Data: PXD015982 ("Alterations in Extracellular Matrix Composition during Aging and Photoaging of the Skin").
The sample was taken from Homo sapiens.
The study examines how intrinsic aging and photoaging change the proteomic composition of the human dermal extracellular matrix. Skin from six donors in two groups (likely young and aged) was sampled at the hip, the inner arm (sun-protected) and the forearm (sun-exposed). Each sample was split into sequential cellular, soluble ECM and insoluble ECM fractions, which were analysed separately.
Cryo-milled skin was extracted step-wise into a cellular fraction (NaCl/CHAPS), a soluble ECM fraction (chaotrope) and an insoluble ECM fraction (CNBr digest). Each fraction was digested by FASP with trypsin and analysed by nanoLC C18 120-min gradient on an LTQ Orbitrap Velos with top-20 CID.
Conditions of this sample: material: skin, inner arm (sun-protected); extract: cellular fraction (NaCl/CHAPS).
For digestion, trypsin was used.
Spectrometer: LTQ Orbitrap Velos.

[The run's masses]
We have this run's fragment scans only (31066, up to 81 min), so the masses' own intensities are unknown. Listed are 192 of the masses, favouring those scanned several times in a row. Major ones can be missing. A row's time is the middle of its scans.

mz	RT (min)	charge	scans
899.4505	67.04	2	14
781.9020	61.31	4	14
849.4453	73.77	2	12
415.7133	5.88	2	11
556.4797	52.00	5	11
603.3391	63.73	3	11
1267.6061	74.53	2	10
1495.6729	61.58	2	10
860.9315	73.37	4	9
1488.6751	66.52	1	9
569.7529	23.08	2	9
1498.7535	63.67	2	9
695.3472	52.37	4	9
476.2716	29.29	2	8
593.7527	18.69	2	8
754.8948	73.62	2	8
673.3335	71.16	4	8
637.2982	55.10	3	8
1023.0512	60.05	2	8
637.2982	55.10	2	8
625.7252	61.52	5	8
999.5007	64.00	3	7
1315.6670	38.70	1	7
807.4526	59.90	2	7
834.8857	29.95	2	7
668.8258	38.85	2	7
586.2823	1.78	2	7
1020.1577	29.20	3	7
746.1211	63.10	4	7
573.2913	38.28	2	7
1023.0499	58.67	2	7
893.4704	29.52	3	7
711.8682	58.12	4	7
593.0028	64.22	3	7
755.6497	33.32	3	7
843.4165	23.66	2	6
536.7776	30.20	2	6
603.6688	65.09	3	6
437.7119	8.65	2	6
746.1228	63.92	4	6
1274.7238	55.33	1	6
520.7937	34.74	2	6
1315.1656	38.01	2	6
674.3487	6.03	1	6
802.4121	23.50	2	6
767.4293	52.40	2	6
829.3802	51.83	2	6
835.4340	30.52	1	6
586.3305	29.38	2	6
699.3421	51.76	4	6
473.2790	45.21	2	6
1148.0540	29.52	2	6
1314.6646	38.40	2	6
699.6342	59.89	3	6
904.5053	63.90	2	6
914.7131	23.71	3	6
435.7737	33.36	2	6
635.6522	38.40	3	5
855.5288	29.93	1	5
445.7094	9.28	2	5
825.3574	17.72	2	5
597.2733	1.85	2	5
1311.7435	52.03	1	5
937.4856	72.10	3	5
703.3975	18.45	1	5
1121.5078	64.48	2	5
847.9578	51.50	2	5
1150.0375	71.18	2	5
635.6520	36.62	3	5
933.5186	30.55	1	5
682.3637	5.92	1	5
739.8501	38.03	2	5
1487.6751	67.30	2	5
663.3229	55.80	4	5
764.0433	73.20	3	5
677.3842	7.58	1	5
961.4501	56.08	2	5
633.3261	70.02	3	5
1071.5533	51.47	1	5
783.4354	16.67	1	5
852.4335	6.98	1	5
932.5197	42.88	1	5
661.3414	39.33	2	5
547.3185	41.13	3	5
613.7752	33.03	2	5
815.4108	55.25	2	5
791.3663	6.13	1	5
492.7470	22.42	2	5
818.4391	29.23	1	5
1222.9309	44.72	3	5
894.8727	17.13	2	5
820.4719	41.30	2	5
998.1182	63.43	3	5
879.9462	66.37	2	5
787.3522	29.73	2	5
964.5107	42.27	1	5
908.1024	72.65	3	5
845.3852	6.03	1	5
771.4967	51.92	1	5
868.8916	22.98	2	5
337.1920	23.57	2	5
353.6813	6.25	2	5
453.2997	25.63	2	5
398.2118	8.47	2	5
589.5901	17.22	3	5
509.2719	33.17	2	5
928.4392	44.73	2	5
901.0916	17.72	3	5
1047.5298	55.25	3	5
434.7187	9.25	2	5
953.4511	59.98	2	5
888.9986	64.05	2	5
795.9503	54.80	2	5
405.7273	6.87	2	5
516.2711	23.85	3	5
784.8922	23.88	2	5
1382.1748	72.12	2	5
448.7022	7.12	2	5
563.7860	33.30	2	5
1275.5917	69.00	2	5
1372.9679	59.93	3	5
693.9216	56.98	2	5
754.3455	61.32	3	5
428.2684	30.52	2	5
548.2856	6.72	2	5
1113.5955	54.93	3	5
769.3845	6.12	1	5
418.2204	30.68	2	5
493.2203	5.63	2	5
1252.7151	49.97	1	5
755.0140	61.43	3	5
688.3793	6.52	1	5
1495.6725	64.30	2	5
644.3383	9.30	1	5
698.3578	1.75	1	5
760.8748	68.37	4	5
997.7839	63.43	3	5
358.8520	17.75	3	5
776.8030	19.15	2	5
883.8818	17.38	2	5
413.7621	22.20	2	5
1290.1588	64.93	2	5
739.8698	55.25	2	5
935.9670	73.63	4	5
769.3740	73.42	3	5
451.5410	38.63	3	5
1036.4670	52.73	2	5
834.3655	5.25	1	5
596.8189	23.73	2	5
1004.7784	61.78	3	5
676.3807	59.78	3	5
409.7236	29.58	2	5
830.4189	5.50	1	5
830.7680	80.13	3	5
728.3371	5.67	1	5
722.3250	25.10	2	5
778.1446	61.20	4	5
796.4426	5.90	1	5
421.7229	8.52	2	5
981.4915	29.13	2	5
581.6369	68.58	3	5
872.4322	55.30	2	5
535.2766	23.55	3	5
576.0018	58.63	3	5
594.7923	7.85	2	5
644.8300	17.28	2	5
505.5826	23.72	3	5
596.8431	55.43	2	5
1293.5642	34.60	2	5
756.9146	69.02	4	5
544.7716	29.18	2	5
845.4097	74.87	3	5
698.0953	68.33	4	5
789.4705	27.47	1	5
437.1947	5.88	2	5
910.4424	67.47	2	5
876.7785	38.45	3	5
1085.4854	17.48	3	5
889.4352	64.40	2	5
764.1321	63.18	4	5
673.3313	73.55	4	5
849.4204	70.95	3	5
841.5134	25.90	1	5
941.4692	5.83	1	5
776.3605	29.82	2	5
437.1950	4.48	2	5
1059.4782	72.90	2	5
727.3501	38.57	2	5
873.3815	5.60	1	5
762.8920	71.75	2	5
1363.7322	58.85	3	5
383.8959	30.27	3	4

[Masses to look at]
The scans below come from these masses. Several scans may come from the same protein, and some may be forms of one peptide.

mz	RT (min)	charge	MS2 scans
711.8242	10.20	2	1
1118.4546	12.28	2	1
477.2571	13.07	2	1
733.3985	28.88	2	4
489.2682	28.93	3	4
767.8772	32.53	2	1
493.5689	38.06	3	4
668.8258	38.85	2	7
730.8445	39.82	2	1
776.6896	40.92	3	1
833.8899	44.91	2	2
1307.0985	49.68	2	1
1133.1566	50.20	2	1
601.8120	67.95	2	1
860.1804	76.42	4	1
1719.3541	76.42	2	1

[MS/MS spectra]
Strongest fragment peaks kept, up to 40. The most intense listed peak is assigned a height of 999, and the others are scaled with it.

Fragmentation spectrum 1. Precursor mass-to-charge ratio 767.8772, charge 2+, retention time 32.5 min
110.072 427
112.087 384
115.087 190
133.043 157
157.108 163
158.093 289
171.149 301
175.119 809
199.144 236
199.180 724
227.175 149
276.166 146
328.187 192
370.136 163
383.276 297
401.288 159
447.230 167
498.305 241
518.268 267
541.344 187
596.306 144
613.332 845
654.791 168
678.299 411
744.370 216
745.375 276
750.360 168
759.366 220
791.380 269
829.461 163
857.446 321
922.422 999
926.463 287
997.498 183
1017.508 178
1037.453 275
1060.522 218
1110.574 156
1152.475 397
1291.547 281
Annotated peaks: none made
Best candidate: unidentified

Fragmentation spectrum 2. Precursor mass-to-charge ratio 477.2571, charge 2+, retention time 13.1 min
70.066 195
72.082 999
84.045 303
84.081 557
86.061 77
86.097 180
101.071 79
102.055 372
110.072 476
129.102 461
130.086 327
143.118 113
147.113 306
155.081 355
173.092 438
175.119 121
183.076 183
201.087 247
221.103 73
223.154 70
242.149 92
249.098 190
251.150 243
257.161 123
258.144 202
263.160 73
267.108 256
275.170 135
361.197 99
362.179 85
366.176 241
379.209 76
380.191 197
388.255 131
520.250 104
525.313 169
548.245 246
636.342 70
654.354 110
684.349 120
Annotated peaks: 147.113 (y(1) +K) | 275.170 (y(2) +Q) | 388.255 (y(3) +L) | 525.313 (y(4) +H) | 263.160 (y(4)++) | 654.354 (y(5) +E) | 201.087 (b(2) +EA) | 129.102 (y(1)-H2O) | 130.086 (y(1)-NH3) | 257.161 (y(2)-H2O) | 258.144 (y(2)-NH3) | 636.342 (y(5)-H2O) | 183.076 (b(2)-H2O) | 548.245 (b(5)-H2O) | 102.055 (a(1)) | 173.092 (a(2)) | 223.154 (internal-HL-CO) | 242.149 (internal-LQ) | 249.098 (internal-EH-H2O) | 251.150 (internal-HL) | 267.108 (internal-EH) | 362.179 (internal-EHL-H2O) | 366.176 (internal-VEH) | 379.209 (internal-HLQ) | 380.191 (internal-EHL) | 72.082 (imm. V) | 84.045 (imm. E-H2O) | 84.081 (imm. K-NH3) | 86.097 (imm. L/I) | 101.071 (imm. Q) | 110.072 (imm. H)
Best candidate: EAVEHLQK
Est. probability: 0.99
Other contenders: nothing close
Protein: Apolipoprotein A-IV (APOA4, P06727)

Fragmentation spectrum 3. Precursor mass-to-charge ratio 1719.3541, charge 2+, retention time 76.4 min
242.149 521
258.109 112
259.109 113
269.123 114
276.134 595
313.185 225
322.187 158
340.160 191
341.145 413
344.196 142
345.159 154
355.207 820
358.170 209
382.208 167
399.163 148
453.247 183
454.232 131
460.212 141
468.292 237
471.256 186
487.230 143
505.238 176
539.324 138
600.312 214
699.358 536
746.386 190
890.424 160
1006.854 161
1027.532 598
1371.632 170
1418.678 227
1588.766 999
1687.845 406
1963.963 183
Annotated peaks: 355.207 (y(3) +HAK) | 468.292 (y(4) +I) | 539.324 (y(5) +A) | 699.358 (y(6) +C[Carbamidomethyl]) | 1027.532 (y(9) +TNL) | 1418.678 (y(12) +FED) | 1588.766 (y(14) +GL) | 1687.845 (y(15) +V) | 1963.963 (y(17) +YL) | 276.134 (b(2) +FQ) | 505.238 (b(5) +SAA) | 746.386 (b(8) +IGA) | 259.109 (b(2)-NH3) | 345.159 (b(3)-H2O) | 487.230 (b(5)-H2O) | 600.312 (b(6)-H2O) | 242.149 (internal-LQ) | 258.109 (internal-QE) | 313.185 (internal-ALQ) | 322.187 (internal-AIH) | 358.170 (internal-QSAA)
Best candidate: FQSAAIGALQEASEAYLVGLFEDTNLC[Carbamidomethyl]AIHAK
Est. probability: 0.90
Other contenders: nothing close
Protein: Histone H3.3 (H3-3A, P84243)

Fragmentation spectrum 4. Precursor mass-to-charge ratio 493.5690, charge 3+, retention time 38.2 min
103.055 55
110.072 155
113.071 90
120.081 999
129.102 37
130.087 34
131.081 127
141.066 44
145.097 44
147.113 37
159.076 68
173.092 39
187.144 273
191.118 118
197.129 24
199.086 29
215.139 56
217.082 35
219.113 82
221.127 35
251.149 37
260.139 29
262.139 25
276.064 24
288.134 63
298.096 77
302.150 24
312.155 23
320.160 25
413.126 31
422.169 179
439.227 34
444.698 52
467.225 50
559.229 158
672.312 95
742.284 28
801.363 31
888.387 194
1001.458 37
Annotated peaks: 147.113 (y(1) +K) | 262.139 (y(2) +D) | 422.169 (y(3) +C[Carbamidomethyl]) | 559.229 (y(4) +H) | 672.312 (y(5) +L) | 801.363 (y(6) +E) | 888.387 (y(7) +S) | 444.698 (y(7)++) | 159.076 (b(2) +GT) | 129.102 (y(1)-H2O) | 130.087 (y(1)-NH3) | 141.066 (b(2)-H2O) | 288.134 (b(3)-H2O) | 131.081 (a(2)) | 145.097 (internal-AT-CO) | 173.092 (internal-AT) | 187.144 (internal-TL-CO) | 191.118 (internal-FA-CO) | 197.129 (internal-TL-H2O) | 215.139 (internal-TL) | 217.082 (internal-SE) | 219.113 (internal-FA) | 251.149 (internal-LH) | 276.064 (internal-C[Carbamidomethyl]D) | 298.096 (internal-HC[Carbamidomethyl]) | 302.150 (internal-TFA-H2O) | 320.160 (internal-TFA) | 413.126 (internal-HC[Carbamidomethyl]D) | 467.225 (internal-SELH) | 110.072 (imm. H) | 120.081 (imm. F)
Best candidate: GTFATLSELHC[Carbamidomethyl]DK
Est. probability: 0.99
Other contenders: nothing close
Protein: Hemoglobin subunit beta (HBB, P68871) (or a close relative)

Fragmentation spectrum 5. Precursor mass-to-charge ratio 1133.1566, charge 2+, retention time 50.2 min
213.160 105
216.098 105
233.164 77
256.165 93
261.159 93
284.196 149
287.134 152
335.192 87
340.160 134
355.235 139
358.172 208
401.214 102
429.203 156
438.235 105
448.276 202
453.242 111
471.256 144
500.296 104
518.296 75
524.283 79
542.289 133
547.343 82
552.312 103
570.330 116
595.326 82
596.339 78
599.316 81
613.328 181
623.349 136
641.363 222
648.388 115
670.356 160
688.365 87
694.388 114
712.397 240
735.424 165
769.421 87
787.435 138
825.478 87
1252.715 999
Annotated peaks: none made
Best candidate: unidentified

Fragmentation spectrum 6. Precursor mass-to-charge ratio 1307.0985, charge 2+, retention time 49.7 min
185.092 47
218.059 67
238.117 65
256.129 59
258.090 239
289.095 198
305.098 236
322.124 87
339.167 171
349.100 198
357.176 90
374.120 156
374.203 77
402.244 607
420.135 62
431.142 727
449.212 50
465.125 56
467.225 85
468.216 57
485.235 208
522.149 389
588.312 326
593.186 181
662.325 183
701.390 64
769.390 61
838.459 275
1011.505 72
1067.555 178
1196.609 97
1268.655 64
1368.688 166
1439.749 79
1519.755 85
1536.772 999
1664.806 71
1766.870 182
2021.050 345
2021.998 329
Annotated peaks: 402.244 (y(3) +QVR) | 588.312 (y(5) +AD) | 701.390 (y(6) +I) | 838.459 (y(7) +H) | 1067.555 (y(9) +TQ) | 1196.609 (y(10) +E) | 1368.688 (y(12) +TA) | 1439.749 (y(13) +A) | 1536.772 (y(14) +P) | 1664.806 (y(15) +Q) | 305.098 (b(2) +[Acetyl]-MM) | 465.125 (b(3) +C[Carbamidomethyl]) | 522.149 (b(4) +G) | 593.186 (b(5) +A) | 1519.755 (y(14)-NH3) | 185.092 (internal-PS) | 218.059 (internal-C[Carbamidomethyl]G) | 238.117 (internal-APS-H2O) | 256.129 (internal-APS) | 289.095 (internal-C[Carbamidomethyl]GA) | 349.100 (internal-MC[Carbamidomethyl]G) | 357.176 (internal-PSAT) | 420.135 (internal-MC[Carbamidomethyl]GA) | 485.235 (internal-PSATQ)
Best candidate: [Acetyl]-MMC[Carbamidomethyl]GAPSATQPATAETQHIADQVR
Est. probability: 0.99
Other contenders: nothing close
Protein: Cystatin-B (CSTB, P04080)

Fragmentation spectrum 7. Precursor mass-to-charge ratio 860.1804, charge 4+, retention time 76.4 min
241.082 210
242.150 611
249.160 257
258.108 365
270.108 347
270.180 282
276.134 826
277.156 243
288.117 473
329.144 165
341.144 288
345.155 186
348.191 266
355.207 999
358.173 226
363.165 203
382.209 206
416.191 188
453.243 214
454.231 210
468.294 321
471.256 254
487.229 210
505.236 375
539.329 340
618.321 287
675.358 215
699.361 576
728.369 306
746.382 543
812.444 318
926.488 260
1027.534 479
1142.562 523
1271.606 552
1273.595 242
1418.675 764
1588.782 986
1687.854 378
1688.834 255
Same neutral mass as scan 3, in a different charge state and at about the same time. Shared peaks include that scan's y(3), y(4), y(5), y(6), y(9), y(12), y(14) and y(15).
Annotated peaks: 355.207 (y(3) +HAK) | 468.294 (y(4) +I) | 539.329 (y(5) +A) | 699.361 (y(6) +C[Carbamidomethyl]) | 812.444 (y(7) +L) | 926.488 (y(8) +N) | 1027.534 (y(9) +T) | 1142.562 (y(10) +D) | 1271.606 (y(11) +E) | 1418.675 (y(12) +F) | 1588.782 (y(14) +GL) | 1687.854 (y(15) +V) | 276.134 (b(2) +FQ) | 363.165 (b(3) +S) | 505.236 (b(5) +AA) | 618.321 (b(6) +I) | 746.382 (b(8) +GA) | 345.155 (b(3)-H2O) | 416.191 (b(4)-H2O) | 487.229 (b(5)-H2O) | 728.369 (b(8)-H2O) | 242.150 (internal-LQ) | 249.160 (internal-YL-CO) | 258.108 (internal-QE) | 270.108 (internal-EAS-H2O) | 270.180 (internal-LVG) | 277.156 (internal-YL) | 288.117 (internal-EAS) | 329.144 (internal-QEA) | 348.191 (internal-AYL) | 358.173 (internal-QSAA)
Best candidate: FQSAAIGALQEASEAYLVGLFEDTNLC[Carbamidomethyl]AIHAK
Est. probability: 0.99
Other contenders: nothing close
Protein: Histone H3.3 (H3-3A, P84243)

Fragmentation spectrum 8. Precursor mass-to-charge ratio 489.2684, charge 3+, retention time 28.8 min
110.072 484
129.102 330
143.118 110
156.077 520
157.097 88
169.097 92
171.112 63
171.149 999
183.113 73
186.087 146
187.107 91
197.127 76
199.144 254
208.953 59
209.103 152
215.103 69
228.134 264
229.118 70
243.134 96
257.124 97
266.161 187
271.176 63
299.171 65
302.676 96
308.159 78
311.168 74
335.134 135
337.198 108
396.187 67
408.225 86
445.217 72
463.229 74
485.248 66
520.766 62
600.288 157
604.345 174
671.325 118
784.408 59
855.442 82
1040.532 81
Annotated peaks: 335.134 (y(2) +YH[Oxidation]) | 463.229 (y(3) +K) | 600.288 (y(4) +H) | 671.325 (y(5) +A) | 784.408 (y(6) +L) | 855.442 (y(7) +A) | 485.248 (y(8)++ +N) | 1040.532 (y(9) +A) | 520.766 (y(9)++) | 199.144 (b(2) +VV) | 445.217 (y(3)-H2O) | 171.149 (a(2)) | 129.102 (internal-GV-CO) | 143.118 (internal-VA-CO) | 157.097 (internal-GV) | 171.112 (internal-VA) | 186.087 (internal-AN) | 209.103 (internal-AH) | 228.134 (internal-VAG) | 257.124 (internal-ANA) | 266.161 (internal-HK) | 299.171 (internal-NAL) | 337.198 (internal-AHK) | 110.072 (imm. H)
Best candidate: VVAGVANALAHKYH[Oxidation]
Est. probability: 0.35
Other contenders: nothing close
Protein: Hemoglobin subunit beta (HBB, P68871) (or a close relative), if the peptide is right

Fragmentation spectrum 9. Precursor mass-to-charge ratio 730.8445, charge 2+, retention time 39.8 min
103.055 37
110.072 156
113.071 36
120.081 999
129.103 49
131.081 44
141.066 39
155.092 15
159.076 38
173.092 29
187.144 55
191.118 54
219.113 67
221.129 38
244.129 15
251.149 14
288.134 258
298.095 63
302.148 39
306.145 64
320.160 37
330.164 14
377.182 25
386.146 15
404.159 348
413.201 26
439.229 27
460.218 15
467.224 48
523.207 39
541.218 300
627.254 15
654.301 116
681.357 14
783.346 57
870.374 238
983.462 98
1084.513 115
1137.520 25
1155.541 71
Relative to scan 4, this peptide measures about 18.01 Da lighter. Shared peaks include that scan's b(2). Shifted by that mass: scan 4's y(2) to 244.129, y(3) to 404.159, y(4) to 541.218, y(5) to 654.301, y(6) to 783.346.
Annotated peaks: 244.129 (y(2) +D[Dehydrated]K) | 404.159 (y(3) +C[Carbamidomethyl]) | 541.218 (y(4) +H) | 654.301 (y(5) +L) | 783.346 (y(6) +E) | 870.374 (y(7) +S) | 983.462 (y(8) +L) | 1084.513 (y(9) +T) | 1155.541 (y(10) +A) | 159.076 (b(2) +GT) | 306.145 (b(3) +F) | 377.182 (b(4) +A) | 129.103 (y(1)-H2O) | 386.146 (y(3)-H2O) | 523.207 (y(4)-H2O) | 141.066 (b(2)-H2O) | 288.134 (b(3)-H2O) | 460.218 (b(5)-H2O) | 131.081 (a(2)) | 173.092 (internal-AT) | 191.118 (internal-FA-CO) | 219.113 (internal-FA) | 251.149 (internal-LH) | 298.095 (internal-HC[Carbamidomethyl]) | 302.148 (internal-TFA-H2O) | 320.160 (internal-TFA) | 330.164 (internal-LSE) | 467.224 (internal-SELH) | 110.072 (imm. H) | 120.081 (imm. F)
Best candidate: GTFATLSELHC[Carbamidomethyl]D[Dehydrated]K
Est. probability: 0.90
Other contenders: nothing close
Protein: Hemoglobin subunit beta (HBB, P68871) (or a close relative)

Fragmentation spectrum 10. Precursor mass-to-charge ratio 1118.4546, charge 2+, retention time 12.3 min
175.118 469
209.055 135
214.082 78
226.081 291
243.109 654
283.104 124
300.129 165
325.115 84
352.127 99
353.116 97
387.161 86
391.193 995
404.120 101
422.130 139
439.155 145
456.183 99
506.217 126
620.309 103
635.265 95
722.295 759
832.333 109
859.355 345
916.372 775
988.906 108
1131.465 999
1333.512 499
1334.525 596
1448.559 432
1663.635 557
Annotated peaks: 175.118 (y(1) +R) | 391.193 (y(3) +SE) | 506.217 (y(4) +D) | 635.265 (y(5) +E) | 722.295 (y(6) +S) | 859.355 (y(7) +H) | 916.372 (y(8) +G) | 1131.465 (y(10) +SQ) | 1333.512 (y(12) +SD) | 1448.559 (y(13) +D) | 1663.635 (y(15) +SQ) | 832.333 (y(15)++) | 243.109 (b(2) +NQ) | 300.129 (b(3) +G) | 387.161 (b(4) +S) | 226.081 (b(2)-NH3) | 283.104 (b(3)-NH3) | 456.183 (b(5)-H2O) | 1334.525 (y(12) M+1)
Best candidate: NQGSSVSQDSDSQGHSEDSER
Est. probability: 0.99
Other contenders: nothing close
Protein: Filaggrin (FLG, P20930)

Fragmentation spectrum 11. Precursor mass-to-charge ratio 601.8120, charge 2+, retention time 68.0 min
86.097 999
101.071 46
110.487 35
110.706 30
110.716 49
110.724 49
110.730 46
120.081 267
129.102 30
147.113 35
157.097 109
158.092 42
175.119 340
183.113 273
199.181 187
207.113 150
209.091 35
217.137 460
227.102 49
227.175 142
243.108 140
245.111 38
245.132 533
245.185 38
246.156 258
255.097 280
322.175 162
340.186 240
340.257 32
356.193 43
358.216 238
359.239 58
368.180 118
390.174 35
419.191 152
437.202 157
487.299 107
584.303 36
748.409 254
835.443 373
Annotated peaks: none made
Best candidate: no confident match

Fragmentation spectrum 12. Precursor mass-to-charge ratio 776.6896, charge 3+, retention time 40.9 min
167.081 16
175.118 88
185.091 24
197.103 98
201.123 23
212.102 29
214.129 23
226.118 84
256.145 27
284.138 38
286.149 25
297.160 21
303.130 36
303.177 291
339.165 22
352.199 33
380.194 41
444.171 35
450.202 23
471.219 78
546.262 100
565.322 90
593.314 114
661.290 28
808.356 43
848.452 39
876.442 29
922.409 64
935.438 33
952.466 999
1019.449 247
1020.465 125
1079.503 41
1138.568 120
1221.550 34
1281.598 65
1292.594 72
Annotated peaks: 175.118 (y(1) +R) | 303.177 (y(2) +Q) | 546.262 (y(4) +QD) | 661.290 (y(5) +D) | 808.356 (y(6) +F) | 922.409 (y(7) +N) | 1019.449 (y(8) +P) | 1221.550 (y(10) +TT) | 1292.594 (y(11) +A) | 214.129 (b(2) +GR) | 593.314 (b(6)) | 297.160 (b(6)++) | 876.442 (b(8) +PW) | 286.149 (y(2)-NH3) | 197.103 (b(2)-NH3) | 565.322 (a(6)) | 848.452 (a(8)) | 380.194 (internal-PGPQ) | 444.171 (internal-PWC[Carbamidomethyl])
Best candidate: GRPGPQPWC[Carbamidomethyl]ATTPNFDQDQR
Est. probability: 0.99
Other contenders: nothing close
Protein: Coagulation factor XII (F12, P00748)

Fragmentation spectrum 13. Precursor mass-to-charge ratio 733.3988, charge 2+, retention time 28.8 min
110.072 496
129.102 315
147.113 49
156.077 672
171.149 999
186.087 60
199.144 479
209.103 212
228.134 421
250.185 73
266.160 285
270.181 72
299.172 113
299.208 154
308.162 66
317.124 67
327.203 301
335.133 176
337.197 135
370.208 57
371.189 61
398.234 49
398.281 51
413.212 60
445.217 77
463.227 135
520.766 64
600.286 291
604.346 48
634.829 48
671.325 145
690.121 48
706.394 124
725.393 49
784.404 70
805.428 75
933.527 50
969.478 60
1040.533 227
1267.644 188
Annotated peaks: none made
Best candidate: unidentified

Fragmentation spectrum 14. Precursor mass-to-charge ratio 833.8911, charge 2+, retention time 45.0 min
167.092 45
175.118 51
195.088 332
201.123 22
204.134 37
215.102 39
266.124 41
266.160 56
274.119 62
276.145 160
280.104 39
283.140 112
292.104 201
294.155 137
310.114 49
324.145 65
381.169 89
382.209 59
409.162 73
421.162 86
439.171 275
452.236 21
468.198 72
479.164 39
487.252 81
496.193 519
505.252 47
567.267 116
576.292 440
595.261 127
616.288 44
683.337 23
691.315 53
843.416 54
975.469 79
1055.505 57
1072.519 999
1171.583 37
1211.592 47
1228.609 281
Annotated peaks: 175.118 (y(1) +R) | 505.252 (y(5)) | 576.292 (y(6) +A) | 691.315 (y(7) +D) | 975.469 (y(10) +GQV) | 1072.519 (y(11) +P) | 1171.583 (y(12) +V) | 1228.609 (y(13) +G) | 683.337 (y(14)++ +H) | 439.171 (b(3) +DWH) | 496.193 (b(4) +G) | 595.261 (b(5) +V) | 1211.592 (y(13)-NH3) | 421.162 (b(3)-H2O) | 274.119 (a(2)) | 468.198 (a(4)) | 567.267 (a(5)) | 167.092 (internal-HG-CO) | 195.088 (internal-HG) | 215.102 (internal-VD) | 283.140 (internal-PGQ) | 294.155 (internal-HGV) | 324.145 (internal-WH) | 381.169 (internal-WHG) | 382.209 (internal-VPGQ)
Best candidate: DWHGVPGQVDAAMAGR
Est. probability: 0.99
Other contenders: nothing close
Protein: Vitronectin (VTN, P04004)

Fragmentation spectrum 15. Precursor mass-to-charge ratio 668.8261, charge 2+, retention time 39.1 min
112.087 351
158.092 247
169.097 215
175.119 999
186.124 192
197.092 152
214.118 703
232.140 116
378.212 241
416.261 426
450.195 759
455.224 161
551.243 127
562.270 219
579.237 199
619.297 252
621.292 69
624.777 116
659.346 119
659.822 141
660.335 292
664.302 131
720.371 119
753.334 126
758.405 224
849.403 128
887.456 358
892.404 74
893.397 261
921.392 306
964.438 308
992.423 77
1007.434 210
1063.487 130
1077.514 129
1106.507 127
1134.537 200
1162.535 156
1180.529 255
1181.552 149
Annotated peaks: 175.119 (y(1) +R) | 232.140 (y(2) +G) | 416.261 (y(4) +AL) | 659.346 (y(7) +GGE) | 887.456 (y(9) +EV) | 562.270 (y(11)++ +VD[Cation:Na]) | 619.297 (y(12)++ +N) | 214.118 (b(2) +VN) | 450.195 (b(4) +VD[Cation:Na]) | 579.237 (b(5) +E) | 921.392 (b(9)) | 992.423 (b(10) +A) | 1162.535 (b(12) +LG) | 158.092 (y(1)-NH3) | 1007.434 (y(10)-NH3) | 1106.507 (y(11)-NH3) | 197.092 (b(2)-NH3) | 186.124 (a(2)) | 551.243 (a(5)) | 893.397 (a(9)) | 964.438 (a(10)) | 1134.537 (a(12)) | 659.822 (parent-H2O++) | 112.087 (imm. R-NH3)
Best candidate: VNVDEVGGEALGR and a sodium ion in place of a proton (+21.982 Da), position not fixed by the fragments
Est. probability: 0.90
Other contenders: nothing close
Protein: Hemoglobin subunit beta (HBB, P68871) (or a close relative)

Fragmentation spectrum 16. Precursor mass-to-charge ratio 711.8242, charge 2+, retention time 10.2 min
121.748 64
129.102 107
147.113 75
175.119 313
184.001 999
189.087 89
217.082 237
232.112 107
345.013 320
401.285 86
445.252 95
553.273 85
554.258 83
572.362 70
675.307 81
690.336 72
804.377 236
Annotated peaks: 175.119 (y(1) +R) | 553.273 (y(5)) | 690.336 (y(6) +H) | 804.377 (y(7) +N) | 217.082 (b(2) +SE) | 189.087 (a(2))
Best candidate: SESASRNHYGSAR via the M+1 peak
Est. probability: 0.50
Other contenders: SESASRN[Deamidated]HYGSAR (0.35)
Deamidation and a 13C precursor both add about 1 Da.
Protein: Filaggrin (FLG, P20930)

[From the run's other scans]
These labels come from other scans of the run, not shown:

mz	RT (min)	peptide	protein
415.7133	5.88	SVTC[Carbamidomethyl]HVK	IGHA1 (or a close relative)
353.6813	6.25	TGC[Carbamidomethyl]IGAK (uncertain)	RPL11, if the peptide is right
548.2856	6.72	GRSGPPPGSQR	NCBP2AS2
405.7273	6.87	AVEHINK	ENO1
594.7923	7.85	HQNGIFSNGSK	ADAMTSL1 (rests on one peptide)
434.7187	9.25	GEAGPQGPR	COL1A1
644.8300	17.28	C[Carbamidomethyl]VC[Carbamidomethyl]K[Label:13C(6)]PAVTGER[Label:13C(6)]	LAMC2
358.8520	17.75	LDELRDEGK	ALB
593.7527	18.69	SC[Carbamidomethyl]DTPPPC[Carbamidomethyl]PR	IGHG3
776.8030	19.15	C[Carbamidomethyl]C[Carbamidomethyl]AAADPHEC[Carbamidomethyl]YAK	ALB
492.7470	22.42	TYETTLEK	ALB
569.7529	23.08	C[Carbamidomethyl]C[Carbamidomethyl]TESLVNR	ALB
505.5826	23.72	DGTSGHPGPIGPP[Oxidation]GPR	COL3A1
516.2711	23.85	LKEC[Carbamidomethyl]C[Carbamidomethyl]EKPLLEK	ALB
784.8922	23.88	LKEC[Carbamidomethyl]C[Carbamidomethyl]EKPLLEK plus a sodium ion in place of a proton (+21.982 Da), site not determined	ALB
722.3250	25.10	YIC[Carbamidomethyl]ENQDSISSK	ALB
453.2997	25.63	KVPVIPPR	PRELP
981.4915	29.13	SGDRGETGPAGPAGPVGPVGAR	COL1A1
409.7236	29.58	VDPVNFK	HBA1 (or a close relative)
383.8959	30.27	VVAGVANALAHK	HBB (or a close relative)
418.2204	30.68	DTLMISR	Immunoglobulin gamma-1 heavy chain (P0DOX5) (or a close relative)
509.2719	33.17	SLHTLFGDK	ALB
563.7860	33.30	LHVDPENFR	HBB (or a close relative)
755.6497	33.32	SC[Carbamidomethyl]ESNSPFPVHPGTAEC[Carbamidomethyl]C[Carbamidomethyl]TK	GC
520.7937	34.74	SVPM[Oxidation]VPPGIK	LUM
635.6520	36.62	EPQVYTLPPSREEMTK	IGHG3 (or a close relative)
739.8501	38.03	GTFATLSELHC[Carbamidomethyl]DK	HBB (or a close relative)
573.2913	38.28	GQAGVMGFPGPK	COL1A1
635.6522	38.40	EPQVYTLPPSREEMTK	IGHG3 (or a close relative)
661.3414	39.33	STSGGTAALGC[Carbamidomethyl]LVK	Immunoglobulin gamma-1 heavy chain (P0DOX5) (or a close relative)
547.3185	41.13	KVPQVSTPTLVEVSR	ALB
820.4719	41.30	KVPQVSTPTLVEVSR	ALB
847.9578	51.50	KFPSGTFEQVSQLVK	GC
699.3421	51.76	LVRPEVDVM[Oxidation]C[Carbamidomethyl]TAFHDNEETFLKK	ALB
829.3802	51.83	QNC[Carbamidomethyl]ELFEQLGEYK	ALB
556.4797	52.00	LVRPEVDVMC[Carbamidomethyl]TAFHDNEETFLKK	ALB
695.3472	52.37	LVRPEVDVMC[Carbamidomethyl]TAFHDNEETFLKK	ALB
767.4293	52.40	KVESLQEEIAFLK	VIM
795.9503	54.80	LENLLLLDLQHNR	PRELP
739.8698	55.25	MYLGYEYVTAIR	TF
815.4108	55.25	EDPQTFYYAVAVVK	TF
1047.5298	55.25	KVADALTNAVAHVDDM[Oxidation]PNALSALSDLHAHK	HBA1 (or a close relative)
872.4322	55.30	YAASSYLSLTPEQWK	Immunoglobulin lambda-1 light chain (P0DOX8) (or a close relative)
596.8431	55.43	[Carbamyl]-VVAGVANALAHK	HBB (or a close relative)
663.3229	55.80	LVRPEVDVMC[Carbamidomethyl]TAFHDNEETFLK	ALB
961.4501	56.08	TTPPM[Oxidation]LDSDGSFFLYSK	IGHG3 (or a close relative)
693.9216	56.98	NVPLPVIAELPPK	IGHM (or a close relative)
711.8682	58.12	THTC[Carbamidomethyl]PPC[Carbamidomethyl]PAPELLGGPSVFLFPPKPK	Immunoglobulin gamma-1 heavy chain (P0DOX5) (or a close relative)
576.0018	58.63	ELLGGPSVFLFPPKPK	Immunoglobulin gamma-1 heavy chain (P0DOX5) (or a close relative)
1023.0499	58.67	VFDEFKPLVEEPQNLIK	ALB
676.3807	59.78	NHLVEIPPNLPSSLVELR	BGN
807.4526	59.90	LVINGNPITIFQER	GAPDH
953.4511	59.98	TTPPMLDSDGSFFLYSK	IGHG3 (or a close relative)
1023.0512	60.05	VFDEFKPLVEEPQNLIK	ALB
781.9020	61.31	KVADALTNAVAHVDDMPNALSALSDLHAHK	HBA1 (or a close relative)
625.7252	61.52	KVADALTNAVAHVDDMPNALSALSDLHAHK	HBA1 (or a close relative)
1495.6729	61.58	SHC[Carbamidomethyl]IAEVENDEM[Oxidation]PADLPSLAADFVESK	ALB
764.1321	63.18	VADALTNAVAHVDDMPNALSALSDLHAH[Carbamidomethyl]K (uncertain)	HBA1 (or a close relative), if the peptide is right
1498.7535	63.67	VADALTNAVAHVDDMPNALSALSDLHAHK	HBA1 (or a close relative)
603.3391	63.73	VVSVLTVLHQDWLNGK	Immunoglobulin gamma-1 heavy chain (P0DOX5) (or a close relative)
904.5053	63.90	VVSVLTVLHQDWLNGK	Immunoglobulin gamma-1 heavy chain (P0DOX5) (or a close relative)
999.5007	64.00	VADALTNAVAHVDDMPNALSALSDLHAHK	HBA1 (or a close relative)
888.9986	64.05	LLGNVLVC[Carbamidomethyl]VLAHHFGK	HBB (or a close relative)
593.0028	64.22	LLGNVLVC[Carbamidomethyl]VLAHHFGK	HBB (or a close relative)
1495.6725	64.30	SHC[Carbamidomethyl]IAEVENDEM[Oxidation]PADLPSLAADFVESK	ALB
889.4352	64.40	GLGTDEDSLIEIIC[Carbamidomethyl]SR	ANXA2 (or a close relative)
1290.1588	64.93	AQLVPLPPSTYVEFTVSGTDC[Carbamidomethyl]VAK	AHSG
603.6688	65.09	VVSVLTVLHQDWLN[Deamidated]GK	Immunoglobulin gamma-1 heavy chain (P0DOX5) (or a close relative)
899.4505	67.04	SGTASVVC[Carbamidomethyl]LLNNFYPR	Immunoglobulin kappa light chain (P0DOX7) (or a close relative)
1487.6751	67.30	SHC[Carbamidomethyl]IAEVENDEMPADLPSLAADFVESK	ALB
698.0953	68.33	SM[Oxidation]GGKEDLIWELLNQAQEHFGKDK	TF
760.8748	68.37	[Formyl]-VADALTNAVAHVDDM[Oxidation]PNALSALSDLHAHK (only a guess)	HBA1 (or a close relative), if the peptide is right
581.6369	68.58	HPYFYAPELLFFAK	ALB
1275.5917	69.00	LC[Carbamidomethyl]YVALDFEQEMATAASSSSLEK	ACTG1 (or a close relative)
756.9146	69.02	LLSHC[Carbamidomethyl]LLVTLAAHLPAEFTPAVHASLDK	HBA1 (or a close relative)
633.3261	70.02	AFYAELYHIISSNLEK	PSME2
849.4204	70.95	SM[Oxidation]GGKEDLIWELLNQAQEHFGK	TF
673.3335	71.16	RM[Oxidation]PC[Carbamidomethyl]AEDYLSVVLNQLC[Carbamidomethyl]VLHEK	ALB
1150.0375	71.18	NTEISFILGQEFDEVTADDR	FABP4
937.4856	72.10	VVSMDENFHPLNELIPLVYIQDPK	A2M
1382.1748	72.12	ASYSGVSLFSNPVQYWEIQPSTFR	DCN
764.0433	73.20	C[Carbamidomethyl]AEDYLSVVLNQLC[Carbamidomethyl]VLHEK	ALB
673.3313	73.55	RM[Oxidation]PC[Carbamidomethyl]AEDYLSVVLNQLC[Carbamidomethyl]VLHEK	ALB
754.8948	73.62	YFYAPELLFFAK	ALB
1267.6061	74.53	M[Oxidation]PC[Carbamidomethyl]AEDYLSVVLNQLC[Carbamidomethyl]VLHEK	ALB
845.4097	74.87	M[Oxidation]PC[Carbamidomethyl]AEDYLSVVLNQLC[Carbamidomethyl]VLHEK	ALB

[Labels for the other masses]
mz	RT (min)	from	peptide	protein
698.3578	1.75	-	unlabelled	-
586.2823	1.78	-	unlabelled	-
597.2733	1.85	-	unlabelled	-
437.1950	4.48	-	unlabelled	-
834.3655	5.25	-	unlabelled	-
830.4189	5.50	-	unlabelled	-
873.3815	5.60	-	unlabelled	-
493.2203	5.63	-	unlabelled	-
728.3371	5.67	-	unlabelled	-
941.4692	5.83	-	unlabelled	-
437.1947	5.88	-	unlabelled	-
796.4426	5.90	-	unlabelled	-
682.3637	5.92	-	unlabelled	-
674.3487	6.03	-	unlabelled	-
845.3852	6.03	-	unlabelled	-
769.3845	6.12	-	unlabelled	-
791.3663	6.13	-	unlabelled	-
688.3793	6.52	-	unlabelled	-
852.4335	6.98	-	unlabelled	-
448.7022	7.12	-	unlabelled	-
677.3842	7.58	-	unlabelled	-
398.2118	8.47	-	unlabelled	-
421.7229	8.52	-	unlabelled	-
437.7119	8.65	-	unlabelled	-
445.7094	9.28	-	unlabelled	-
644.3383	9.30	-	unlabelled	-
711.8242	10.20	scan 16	SESASRNHYGSAR via the M+1 peak (uncertain)	FLG
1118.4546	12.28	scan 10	NQGSSVSQDSDSQGHSEDSER	FLG
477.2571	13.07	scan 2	EAVEHLQK	APOA4
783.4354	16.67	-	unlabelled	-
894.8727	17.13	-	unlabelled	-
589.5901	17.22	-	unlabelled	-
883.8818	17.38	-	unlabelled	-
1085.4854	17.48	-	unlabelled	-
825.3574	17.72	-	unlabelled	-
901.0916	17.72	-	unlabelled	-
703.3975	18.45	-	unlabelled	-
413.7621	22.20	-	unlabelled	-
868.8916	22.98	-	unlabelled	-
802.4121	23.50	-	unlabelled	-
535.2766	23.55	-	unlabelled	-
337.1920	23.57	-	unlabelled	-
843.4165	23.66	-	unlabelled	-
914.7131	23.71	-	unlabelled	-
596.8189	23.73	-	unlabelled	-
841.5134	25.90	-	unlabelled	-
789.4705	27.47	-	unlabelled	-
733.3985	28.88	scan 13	unlabelled	-
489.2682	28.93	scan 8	VVAGVANALAHKYH[Oxidation] (only a guess)	HBB (or a close relative), if the peptide is right
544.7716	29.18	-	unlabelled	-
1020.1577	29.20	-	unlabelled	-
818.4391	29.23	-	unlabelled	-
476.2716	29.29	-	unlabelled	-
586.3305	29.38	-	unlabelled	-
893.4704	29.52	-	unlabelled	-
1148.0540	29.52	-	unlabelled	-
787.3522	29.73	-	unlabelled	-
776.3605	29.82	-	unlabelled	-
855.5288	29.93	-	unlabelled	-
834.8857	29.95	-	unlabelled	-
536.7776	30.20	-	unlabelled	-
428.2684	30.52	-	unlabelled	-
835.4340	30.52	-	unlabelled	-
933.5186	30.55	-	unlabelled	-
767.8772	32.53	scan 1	unlabelled	-
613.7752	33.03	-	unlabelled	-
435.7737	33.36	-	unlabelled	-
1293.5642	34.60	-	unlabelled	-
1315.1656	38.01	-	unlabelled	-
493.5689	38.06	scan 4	GTFATLSELHC[Carbamidomethyl]DK	HBB (or a close relative)
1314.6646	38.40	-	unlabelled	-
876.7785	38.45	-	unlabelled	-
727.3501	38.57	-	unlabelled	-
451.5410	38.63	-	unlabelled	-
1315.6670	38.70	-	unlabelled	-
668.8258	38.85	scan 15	VNVDEVGGEALGR and a sodium ion in place of a proton (+21.982 Da), position not fixed by the fragments	HBB (or a close relative)
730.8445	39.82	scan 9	GTFATLSELHC[Carbamidomethyl]D[Dehydrated]K	HBB (or a close relative)
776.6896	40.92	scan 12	GRPGPQPWC[Carbamidomethyl]ATTPNFDQDQR	F12
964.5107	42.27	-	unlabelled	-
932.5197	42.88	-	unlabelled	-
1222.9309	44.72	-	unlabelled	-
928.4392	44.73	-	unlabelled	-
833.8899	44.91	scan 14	DWHGVPGQVDAAMAGR	VTN
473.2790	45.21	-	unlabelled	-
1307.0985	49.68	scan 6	[Acetyl]-MMC[Carbamidomethyl]GAPSATQPATAETQHIADQVR	CSTB
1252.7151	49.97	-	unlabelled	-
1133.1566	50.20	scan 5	unlabelled	-
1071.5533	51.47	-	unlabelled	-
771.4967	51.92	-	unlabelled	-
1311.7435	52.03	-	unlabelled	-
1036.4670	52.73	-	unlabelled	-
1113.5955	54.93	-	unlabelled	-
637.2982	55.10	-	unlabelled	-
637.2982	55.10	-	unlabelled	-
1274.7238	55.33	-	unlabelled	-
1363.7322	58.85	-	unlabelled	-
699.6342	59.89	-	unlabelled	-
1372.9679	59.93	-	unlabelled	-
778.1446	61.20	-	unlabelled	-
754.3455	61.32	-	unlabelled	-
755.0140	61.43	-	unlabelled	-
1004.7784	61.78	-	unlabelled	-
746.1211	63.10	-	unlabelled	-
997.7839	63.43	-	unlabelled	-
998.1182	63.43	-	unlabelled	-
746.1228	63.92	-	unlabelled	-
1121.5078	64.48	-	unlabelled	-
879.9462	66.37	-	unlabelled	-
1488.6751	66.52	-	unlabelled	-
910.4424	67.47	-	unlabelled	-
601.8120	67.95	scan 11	unlabelled	-
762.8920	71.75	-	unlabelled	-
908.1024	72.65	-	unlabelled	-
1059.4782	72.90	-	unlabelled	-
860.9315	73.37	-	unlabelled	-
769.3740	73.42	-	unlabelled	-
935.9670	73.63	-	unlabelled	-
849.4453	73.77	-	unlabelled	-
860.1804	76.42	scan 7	FQSAAIGALQEASEAYLVGLFEDTNLC[Carbamidomethyl]AIHAK	H3-3A
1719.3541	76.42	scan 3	FQSAAIGALQEASEAYLVGLFEDTNLC[Carbamidomethyl]AIHAK	H3-3A
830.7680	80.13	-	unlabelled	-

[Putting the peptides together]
- Scans 4, 9 and 15: 2 peptides of Hemoglobin subunit beta (HBB, P68871). These scans cover residues 19-31 and 84-96 of its 147 residues. Scan 8 may belong here too.
- Scans 10 and 16: 2 peptides of Filaggrin (FLG, P20930). These scans cover residues 616-636 and 1611-1623 of its 4061 residues.